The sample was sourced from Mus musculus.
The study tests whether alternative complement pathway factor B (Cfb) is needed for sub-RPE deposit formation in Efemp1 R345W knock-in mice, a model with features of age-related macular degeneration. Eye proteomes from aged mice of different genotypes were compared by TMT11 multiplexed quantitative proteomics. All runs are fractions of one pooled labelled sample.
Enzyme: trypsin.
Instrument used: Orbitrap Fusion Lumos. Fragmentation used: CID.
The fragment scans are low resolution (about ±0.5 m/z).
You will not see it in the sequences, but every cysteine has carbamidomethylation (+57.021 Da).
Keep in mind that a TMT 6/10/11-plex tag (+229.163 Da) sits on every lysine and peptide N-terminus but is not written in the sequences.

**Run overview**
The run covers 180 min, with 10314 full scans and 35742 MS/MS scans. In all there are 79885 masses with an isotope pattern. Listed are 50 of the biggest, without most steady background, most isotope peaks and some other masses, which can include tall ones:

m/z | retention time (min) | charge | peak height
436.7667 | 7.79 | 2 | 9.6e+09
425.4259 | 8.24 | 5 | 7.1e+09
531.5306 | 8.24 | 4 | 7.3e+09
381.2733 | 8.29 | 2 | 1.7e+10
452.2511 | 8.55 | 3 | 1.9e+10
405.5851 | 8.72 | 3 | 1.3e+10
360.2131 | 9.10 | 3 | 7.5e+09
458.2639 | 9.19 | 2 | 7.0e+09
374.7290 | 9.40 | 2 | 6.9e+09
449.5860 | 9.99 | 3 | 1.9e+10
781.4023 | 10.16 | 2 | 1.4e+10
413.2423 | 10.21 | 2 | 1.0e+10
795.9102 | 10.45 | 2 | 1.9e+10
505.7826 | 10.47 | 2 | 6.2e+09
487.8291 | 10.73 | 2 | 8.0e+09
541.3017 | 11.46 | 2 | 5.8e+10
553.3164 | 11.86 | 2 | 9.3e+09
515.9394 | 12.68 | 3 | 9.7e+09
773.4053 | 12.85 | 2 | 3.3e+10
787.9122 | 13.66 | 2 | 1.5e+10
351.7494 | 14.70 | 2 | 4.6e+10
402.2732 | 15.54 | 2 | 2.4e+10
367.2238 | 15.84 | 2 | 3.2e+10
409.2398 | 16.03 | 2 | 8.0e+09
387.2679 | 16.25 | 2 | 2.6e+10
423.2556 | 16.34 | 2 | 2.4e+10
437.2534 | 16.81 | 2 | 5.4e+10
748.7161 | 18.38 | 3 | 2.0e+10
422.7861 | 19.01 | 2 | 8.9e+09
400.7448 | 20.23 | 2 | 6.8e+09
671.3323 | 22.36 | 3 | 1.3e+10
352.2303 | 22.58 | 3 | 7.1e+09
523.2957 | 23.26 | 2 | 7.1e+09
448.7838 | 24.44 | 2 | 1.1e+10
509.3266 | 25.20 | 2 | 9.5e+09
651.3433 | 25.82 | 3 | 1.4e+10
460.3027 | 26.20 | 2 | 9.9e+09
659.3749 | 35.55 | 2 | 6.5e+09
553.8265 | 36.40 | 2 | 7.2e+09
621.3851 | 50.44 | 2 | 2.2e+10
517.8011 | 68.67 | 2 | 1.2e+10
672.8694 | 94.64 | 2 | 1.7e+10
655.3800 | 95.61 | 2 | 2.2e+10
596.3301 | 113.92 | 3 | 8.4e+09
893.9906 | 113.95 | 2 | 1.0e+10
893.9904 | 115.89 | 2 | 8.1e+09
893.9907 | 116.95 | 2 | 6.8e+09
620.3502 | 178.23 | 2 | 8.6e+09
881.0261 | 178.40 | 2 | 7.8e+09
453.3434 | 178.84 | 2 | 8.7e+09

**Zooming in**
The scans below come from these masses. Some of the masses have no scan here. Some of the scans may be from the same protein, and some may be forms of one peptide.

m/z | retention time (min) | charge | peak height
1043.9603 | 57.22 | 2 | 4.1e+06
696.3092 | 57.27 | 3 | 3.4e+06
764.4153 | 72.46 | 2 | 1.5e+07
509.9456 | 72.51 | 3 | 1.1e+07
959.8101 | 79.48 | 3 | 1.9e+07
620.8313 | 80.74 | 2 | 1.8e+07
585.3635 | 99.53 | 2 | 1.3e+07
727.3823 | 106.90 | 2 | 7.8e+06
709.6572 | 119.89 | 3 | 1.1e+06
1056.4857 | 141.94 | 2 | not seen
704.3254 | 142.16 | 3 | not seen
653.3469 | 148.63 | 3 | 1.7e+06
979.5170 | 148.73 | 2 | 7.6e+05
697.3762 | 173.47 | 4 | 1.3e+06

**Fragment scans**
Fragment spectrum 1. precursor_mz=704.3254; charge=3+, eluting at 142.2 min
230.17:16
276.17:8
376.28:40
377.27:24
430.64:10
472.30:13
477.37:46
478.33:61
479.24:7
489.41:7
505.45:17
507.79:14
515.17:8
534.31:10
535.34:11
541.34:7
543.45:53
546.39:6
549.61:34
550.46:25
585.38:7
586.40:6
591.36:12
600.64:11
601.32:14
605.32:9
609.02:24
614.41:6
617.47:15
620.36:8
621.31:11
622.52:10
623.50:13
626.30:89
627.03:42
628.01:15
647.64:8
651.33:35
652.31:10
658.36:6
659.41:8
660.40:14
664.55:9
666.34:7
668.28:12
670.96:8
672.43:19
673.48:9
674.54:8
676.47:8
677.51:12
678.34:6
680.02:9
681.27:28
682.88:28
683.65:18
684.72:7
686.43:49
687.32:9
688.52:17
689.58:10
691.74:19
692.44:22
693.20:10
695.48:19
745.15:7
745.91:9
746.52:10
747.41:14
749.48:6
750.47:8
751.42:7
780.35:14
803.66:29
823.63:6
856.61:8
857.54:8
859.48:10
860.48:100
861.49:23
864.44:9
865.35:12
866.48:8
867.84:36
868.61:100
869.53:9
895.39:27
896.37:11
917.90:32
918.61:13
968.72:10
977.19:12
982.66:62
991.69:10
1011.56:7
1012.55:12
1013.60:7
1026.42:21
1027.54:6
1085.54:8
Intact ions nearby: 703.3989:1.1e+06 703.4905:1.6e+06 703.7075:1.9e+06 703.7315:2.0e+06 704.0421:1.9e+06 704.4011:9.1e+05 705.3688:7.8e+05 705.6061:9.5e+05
Fragment matches: y2 +TR = 276.17, y5 +PYD = 651.33, y6 +E = 780.35, y7 +D = 895.39, y8 +M = 1026.42, y9++ +A = 549.61, y11++ +PG = 626.30, y12++ +L = 682.88, b3 +SSM = 535.34, b5 +PD = 747.41, b6 +L = 860.48, b8++ +PG = 507.79, b9 +A = 1085.54, b9++ = 543.45, b10++ +M = 609.02, b11++ +D = 666.34, b15++ = 918.61, b4-H2O = 614.41, a2 = 376.28, y5 13C = 652.31, b6 13C = 861.49, y7 13C = 896.37, y8 13C = 1027.54
Proposed peptide: SSMPDLPGAMDEPYDTR
ID confidence: near certain, 99%

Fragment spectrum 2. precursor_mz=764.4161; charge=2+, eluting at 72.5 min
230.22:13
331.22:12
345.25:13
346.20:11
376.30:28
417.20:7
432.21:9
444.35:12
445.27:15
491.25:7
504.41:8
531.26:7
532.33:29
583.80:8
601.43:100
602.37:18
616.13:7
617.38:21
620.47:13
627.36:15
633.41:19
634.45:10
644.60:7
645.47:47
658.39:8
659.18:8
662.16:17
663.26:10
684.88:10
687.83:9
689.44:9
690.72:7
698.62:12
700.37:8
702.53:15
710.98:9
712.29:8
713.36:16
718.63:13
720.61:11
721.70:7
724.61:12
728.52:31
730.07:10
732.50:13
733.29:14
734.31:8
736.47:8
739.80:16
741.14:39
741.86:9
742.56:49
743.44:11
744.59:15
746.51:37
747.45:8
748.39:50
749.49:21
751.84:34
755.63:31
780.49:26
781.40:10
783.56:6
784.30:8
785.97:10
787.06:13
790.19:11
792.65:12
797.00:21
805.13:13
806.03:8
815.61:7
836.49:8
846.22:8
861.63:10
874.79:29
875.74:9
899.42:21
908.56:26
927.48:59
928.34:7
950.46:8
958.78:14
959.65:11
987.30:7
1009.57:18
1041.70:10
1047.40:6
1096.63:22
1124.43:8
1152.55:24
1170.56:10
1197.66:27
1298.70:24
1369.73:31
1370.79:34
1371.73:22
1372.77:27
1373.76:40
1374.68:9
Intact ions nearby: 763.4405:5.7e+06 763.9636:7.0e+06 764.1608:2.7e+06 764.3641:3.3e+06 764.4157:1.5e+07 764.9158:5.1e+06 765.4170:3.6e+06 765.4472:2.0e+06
Fragment matches: y1 +K = 376.30, y2 +Q = 504.41, y3 +P = 601.43, y4 +F = 748.39, y5 +C = 908.56, y6 +T = 1009.57, y7 +S = 1096.63, y8 +T = 1197.66, b1 +T = 331.22, b2 +T = 432.21, b4 +ST = 620.47, b5 +C = 780.49, b6 +F = 927.48, b8 +PQ = 1152.55, a3 = 491.25, parent-H2O++ = 755.63, y4 13C = 749.49, b5 13C = 781.40, b6 13C = 928.34
Proposed peptide: TTSTCFPQK
ID confidence: near certain, 99%

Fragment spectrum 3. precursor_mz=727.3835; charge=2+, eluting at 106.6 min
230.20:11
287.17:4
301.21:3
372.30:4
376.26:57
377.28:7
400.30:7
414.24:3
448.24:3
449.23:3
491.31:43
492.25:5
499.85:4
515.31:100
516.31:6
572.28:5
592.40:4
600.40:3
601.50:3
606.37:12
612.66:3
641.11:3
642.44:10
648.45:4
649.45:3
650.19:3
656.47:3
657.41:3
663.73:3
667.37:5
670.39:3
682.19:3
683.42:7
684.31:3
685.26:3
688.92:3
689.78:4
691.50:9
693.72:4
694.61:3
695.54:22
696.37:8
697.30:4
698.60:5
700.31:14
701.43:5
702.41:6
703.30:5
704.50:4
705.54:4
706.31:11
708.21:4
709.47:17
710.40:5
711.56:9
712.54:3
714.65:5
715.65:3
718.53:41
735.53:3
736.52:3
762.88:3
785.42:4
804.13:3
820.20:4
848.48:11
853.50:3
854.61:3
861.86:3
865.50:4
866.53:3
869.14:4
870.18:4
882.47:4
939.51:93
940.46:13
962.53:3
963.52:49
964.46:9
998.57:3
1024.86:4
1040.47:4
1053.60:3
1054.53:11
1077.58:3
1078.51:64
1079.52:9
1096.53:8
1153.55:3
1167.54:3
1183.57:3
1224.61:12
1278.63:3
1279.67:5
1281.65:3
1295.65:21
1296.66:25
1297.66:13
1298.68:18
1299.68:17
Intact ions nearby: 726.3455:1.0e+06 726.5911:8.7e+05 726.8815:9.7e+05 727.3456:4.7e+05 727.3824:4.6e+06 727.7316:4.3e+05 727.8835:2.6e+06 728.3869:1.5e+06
Fragment matches: y1 +K = 376.26, y2 +D = 491.31, y3 +D = 606.37, y5 +FE = 882.47, y6 +G = 939.51, y7 +D = 1054.53, y8 +L = 1167.54, b1 +G = 287.17, b2 +L = 400.30, b3 +D = 515.31, b4 +G = 572.28, b6 +FE = 848.48, b7 +D = 963.52, b8 +D = 1078.51, y5-NH3 = 865.50, a2 = 372.30, parent-H2O++ = 718.53, y1 13C = 377.28, y2 13C = 492.25, b3 13C = 516.31, y6 13C = 940.46, b7 13C = 964.46, b8 13C = 1079.52
Proposed peptide: GLDGFEDDK
ID confidence: near certain, 98%

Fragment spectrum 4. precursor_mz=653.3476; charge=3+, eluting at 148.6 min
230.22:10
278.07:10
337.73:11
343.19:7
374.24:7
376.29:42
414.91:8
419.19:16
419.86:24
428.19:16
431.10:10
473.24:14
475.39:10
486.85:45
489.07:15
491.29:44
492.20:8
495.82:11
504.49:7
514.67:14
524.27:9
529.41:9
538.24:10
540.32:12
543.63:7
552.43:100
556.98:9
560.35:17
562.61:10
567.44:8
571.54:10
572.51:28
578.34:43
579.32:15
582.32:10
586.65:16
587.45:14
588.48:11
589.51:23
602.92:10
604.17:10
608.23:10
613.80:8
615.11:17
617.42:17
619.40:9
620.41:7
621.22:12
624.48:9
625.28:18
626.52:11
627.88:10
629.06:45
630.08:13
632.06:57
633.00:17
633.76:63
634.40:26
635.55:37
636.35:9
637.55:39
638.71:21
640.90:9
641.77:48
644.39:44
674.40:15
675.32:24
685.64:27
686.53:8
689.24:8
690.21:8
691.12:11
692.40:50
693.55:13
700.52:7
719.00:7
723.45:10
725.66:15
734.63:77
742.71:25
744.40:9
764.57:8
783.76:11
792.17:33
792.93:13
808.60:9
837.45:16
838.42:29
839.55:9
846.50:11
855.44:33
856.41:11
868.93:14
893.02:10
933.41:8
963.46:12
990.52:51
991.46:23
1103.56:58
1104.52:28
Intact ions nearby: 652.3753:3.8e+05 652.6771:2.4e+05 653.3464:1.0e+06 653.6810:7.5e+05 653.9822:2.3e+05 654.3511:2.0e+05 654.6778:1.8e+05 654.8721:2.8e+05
Fragment matches: y1 +K = 376.29, y2 +D = 491.29, y3 +S = 578.34, y4 +N = 692.40, y5 +Y = 855.44, y8++ +SGI = 556.98, b2 +WI = 529.41, b3 +D = 644.39, b5 +TT = 846.50, b6 +S = 933.41, b7 +G = 990.52, b7++ = 495.82, b8 +I = 1103.56, b8++ = 552.43, b9++ +Y = 633.76, b10++ +N = 691.12, b11++ +S = 734.63, b12++ +D = 792.17, y3-H2O = 560.35, y4-H2O = 674.40, y4-NH3 = 675.32, y5-H2O = 837.45, y5-NH3 = 838.42, y7-H2O++ = 504.49, b7-H2O++ = 486.85, y2 13C = 492.20, y3 13C = 579.32, y4 13C = 693.55, y5-NH3 13C = 839.55, y5 13C = 856.41, b7 13C = 991.46, b8 13C = 1104.52
Proposed peptide: WIDTTSGIYNSDK
ID confidence: near certain, 99%

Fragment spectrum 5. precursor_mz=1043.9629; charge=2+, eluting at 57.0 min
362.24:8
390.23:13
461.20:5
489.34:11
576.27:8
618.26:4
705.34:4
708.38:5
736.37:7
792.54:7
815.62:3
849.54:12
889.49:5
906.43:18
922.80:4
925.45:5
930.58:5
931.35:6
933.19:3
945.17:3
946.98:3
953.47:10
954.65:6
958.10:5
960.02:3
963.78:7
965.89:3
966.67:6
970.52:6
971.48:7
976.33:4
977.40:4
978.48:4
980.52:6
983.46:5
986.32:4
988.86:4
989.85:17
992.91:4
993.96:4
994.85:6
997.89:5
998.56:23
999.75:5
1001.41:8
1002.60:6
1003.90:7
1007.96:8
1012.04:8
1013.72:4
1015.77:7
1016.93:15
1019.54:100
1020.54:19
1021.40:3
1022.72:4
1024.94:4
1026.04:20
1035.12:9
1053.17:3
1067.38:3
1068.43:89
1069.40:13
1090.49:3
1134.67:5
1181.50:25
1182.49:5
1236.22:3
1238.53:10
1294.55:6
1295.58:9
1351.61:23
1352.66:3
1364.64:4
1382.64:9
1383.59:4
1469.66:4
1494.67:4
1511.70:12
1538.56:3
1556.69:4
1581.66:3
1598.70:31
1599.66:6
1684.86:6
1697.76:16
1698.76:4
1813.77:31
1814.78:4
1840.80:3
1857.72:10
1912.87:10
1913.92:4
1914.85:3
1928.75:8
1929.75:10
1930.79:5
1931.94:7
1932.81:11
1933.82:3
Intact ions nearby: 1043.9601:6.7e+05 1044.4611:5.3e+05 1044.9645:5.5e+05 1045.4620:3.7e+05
Fragment matches: y6 = 618.26, y7 +S = 705.34, y8 +S = 792.54, y10 +GG = 906.43, y11 +L = 1019.54, y12 +D = 1134.67, y13 +C = 1294.55, y14 +G = 1351.61, y15 +C = 1511.70, y16 +S = 1598.70, y17 +V = 1697.76, b1 +C = 390.23, b2 +V = 489.34, b3 +S = 576.27, b4 +C = 736.37, b6 +GC = 953.47, b7 +D = 1068.43, b8 +L = 1181.50, b9 +G = 1238.53, b10 +G = 1295.58, b11 +S = 1382.64, b12 +S = 1469.66, b13 +S = 1556.69, b15 +GA = 1684.86, b16 +E = 1813.77, b17 +V = 1912.87, y10-NH3 = 889.49, y15-NH3 = 1494.67, y16-NH3 = 1581.66, b11-H2O = 1364.64, b13-H2O = 1538.56, a1 = 362.24, a4 = 708.38, a6 = 925.45, y9 or y17++ = 849.54, parent-H2O++ = 1035.12, b6 13C = 954.65, y11 13C = 1020.54, b7 13C = 1069.40, b8 13C = 1182.49, y14 13C = 1352.66, b11 13C = 1383.59, y16 13C = 1599.66, y17 13C = 1698.76, b16 13C = 1814.78, b17 13C = 1913.92
Proposed peptide: CVSCGCDLGGSSSGAEVR
ID confidence: near certain, 99%

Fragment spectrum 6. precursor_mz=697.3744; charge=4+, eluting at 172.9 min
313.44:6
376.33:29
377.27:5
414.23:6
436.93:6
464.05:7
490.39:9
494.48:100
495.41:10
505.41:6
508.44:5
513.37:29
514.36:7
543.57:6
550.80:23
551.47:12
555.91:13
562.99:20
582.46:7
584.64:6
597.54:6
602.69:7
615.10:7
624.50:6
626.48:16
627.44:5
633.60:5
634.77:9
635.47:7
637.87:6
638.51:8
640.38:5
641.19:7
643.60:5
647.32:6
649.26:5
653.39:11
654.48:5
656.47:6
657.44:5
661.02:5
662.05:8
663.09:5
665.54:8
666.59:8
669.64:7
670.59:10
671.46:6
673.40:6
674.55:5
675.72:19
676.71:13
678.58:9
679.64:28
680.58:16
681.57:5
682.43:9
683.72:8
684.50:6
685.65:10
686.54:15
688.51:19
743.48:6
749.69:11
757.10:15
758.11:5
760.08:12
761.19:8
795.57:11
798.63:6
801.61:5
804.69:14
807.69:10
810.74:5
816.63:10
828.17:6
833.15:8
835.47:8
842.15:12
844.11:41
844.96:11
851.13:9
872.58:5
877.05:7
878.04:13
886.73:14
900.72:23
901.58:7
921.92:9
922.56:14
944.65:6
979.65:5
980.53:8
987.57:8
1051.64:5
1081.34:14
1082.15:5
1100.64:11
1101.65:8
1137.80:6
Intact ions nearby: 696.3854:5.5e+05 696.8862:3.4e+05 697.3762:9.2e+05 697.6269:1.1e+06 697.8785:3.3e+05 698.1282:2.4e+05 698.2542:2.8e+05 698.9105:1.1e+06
Fragment matches: y1 +K = 376.33, y2 +H = 513.37, y3 +L = 626.48, y4 +W[+3.9949] = 816.63, y5 +Q = 944.65, y11++ = 760.08, y12++ +A = 795.57, y13++ +P = 844.11, y14++ +I = 900.72, b4 = 743.48, b5 +E = 872.58, b6 +D = 987.57, b6++ = 494.48, b7 +I = 1100.64, b7++ = 550.80, b11++ = 757.10, b12++ +T = 807.69, b13++ +S = 851.13, b14++ +A = 886.73, b15++ +A = 921.92, b17++ +QW[+3.9949] = 1081.34, b19+++ +LH = 804.69, b13-H2O++ = 842.15, a2 = 505.41, y1 13C = 377.27, y2 13C = 514.36, y3 13C = 627.44, b7 13C = 1101.65
Proposed peptide: RFPLEDIPADETSAAQW[+3.9949]LHK
ID confidence: very likely, 90%

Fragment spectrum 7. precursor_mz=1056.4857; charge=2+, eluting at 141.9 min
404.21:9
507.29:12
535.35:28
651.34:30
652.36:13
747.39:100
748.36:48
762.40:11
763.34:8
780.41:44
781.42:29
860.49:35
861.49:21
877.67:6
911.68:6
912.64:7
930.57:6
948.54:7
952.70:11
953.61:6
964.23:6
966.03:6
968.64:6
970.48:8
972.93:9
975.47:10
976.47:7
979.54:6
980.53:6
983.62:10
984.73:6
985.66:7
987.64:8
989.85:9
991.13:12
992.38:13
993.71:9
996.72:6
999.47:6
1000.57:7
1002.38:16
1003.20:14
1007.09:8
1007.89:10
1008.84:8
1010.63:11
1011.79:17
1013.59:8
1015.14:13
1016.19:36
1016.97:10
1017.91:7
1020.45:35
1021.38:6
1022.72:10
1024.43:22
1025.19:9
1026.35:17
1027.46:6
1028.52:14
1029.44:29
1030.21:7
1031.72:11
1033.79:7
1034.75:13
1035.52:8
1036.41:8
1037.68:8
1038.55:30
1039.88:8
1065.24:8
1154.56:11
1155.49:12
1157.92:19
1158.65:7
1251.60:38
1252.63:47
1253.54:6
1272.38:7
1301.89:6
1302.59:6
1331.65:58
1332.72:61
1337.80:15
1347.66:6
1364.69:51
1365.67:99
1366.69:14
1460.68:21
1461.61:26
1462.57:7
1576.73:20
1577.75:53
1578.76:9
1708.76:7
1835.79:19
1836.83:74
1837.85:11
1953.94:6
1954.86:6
Fragment matches: y5 = 651.34, y6 +E = 780.41, y8 +MD = 1026.35, y10 +GA = 1154.56, y11 +P = 1251.60, y12 +L = 1364.69, y14 +PD = 1576.73, b2 +SS = 404.21, b3 +M = 535.35, b5 +PD = 747.39, b6 +L = 860.49, b11 = 1331.65, b12 +E = 1460.68, b15 +PYD = 1835.79, y6-H2O = 762.40, y12-NH3 = 1347.66, y13-H2O = 1461.61, a3 = 507.29, y5 13C = 652.36, b5 13C = 748.36, b6 13C = 861.49, y8 13C = 1027.46
Proposed peptide: SSMPDLPGAMDEPYDTR with an M+1 precursor
ID confidence: near certain, 98%

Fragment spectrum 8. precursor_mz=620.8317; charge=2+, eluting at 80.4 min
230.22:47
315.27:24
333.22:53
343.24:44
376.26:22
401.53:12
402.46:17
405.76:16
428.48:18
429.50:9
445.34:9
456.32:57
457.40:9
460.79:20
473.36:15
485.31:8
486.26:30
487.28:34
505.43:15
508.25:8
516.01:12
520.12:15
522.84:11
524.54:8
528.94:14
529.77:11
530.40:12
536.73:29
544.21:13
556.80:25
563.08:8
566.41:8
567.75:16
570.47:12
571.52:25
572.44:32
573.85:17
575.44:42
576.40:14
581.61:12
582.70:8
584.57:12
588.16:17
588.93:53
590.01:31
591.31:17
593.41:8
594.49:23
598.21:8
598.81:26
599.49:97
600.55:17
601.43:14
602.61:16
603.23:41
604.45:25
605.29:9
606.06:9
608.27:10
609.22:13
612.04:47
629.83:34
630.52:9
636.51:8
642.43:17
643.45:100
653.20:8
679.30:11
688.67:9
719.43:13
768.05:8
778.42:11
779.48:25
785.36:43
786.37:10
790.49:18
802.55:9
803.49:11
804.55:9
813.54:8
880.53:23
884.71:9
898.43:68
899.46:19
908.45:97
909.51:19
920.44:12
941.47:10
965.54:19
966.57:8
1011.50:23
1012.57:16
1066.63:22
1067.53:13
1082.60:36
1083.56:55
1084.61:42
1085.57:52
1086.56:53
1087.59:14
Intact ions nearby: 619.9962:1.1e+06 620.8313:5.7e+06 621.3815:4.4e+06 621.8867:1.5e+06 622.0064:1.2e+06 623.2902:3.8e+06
Fragment matches: y3 +GTR = 333.22, y6 +YCE = 785.36, y7 +L = 898.43, b1 +L = 343.24, b2 +L = 456.32, b4 +YC = 779.48, b5 +E = 908.45, b6 +G = 965.54, b7 +T = 1066.63, a1 = 315.27, a3 = 591.31, parent-H2O++ = 612.04, b2 13C = 457.40, y6 13C = 786.37, y7 13C = 899.46, b5 13C = 909.51, b6 13C = 966.57, b7 13C = 1067.53
Proposed peptide: LLYCEGTR
ID confidence: near certain, 99%

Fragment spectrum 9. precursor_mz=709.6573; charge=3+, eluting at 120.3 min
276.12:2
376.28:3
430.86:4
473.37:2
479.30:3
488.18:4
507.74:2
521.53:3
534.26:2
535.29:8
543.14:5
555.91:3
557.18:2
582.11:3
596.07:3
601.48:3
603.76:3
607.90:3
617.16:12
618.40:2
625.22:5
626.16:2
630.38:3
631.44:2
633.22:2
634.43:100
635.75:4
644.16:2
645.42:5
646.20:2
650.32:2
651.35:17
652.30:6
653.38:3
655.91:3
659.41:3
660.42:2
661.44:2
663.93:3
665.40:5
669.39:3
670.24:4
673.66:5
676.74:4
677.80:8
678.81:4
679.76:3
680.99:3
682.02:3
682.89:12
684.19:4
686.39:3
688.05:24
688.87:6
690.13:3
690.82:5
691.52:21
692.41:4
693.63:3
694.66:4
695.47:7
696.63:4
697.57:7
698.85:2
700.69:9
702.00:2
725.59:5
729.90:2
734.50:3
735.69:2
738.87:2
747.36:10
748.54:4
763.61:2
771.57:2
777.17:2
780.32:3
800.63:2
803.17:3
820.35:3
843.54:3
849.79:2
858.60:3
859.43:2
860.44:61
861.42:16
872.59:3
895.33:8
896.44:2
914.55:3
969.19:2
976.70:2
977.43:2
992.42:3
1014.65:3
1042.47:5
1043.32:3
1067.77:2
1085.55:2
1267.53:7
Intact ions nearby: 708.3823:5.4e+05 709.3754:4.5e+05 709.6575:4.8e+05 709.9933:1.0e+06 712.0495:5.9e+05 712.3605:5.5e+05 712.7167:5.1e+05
Compared with scan 1, this peptide measures about 16.00 Da heavier. Shared peaks include that scan's b3, b5, b6, b9, y2, y5, y6 and y7. Shifted by that mass, divided by the ion's charge: scan 1's b10++ to 617.16, y8 to 1042.47, y11++ to 634.43, y12++ to 690.82.
Fragment matches: y2 +TR = 276.12, y5 +PYD = 651.35, y6 +E = 780.32, y7 +D = 895.33, y8 +M[+15.9949] = 1042.47, y11 +PGA = 1267.53, y11++ = 634.43, y12++ +L = 690.82, b3 +SSM = 535.29, b5 +PD = 747.36, b6 +L = 860.44, b9 +PGA = 1085.55, b10++ +M[+15.9949] = 617.16, a2 = 376.28, y5 13C = 652.30, b6 13C = 861.42, y7 13C = 896.44, y8 13C = 1043.32
Proposed peptide: SSMPDLPGAM[+15.9949]DEPYDTR
ID confidence: near certain, 99%

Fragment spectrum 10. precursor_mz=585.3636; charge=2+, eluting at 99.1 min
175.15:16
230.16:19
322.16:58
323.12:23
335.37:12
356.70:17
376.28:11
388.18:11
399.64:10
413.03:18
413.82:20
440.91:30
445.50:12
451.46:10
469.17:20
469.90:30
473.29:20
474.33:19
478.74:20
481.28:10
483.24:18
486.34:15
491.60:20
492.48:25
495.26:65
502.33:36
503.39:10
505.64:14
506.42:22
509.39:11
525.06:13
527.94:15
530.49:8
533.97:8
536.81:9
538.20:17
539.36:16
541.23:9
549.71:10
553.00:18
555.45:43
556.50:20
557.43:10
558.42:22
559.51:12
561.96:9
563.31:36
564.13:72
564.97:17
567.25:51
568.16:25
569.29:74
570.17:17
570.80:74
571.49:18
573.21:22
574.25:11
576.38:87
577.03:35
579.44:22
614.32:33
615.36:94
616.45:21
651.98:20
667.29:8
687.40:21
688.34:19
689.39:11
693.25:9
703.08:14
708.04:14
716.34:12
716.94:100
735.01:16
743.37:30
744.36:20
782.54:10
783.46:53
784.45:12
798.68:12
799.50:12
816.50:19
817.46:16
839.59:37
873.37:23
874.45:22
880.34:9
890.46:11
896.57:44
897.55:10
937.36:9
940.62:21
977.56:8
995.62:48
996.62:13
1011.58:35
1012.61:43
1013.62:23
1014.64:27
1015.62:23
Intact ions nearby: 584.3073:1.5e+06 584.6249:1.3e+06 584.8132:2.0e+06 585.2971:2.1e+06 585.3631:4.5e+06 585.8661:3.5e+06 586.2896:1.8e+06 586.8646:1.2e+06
Fragment matches: y1 +R = 175.15, y5 = 555.45, y7 +NI = 782.54, y8 +G = 839.59, b2 +TG = 388.18, b3 +N = 502.33, b4 +I = 615.36, b6 +PA = 783.46, b7 +L = 896.57, b8 +V = 995.62, parent-H2O++ = 576.38, b3 13C = 503.39, y5 13C = 556.50, b4 13C = 616.45, b6 13C = 784.45, b7 13C = 897.55, b8 13C = 996.62
Proposed peptide: TGNIPALVR
ID confidence: very likely, 85%

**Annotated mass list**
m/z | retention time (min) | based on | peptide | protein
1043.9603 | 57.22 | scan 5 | CVSCGCDLGGSSSGAEVR | Lmo7
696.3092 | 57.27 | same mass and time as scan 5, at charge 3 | CVSCGCDLGGSSSGAEVR | Lmo7
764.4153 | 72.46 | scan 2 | TTSTCFPQK | Ppp1r3a
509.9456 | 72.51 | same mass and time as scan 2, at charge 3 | TTSTCFPQK | Ppp1r3a
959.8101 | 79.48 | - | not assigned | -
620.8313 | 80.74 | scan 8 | LLYCEGTR | Agpat3
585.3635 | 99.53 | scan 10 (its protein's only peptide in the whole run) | TGNIPALVR | Cse1l (rests on one peptide)
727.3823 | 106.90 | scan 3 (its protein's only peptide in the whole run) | GLDGFEDDK | Gigyf1 (rests on one peptide)
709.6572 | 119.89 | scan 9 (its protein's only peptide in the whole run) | SSMPDLPGAM[+15.9949]DEPYDTR | Kyat1 (rests on one peptide)
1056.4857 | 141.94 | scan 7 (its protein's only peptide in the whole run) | SSMPDLPGAMDEPYDTR with an M+1 precursor | Kyat1 (rests on one peptide)
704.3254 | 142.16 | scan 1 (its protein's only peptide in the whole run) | SSMPDLPGAMDEPYDTR | Kyat1 (rests on one peptide)
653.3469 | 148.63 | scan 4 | WIDTTSGIYNSDK | Lmo7
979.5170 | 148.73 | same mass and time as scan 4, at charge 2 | WIDTTSGIYNSDK | Lmo7
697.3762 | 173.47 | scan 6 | RFPLEDIPADETSAAQW[+3.9949]LHK | Agpat3

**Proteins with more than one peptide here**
- Scans 4 and 5: 2 peptides of LIM domain only 7 (Lmo7, A0AAQ4VMW3). These scans cover residues 1128-1140 and 1673-1690 of its 1713 residues.
- Scans 6 and 8: 2 peptides of 1-acyl-sn-glycerol-3-phosphate acyltransferase gamma (Agpat3, Q9D517). These scans cover residues 172-179 and 257-276 of its 376 residues.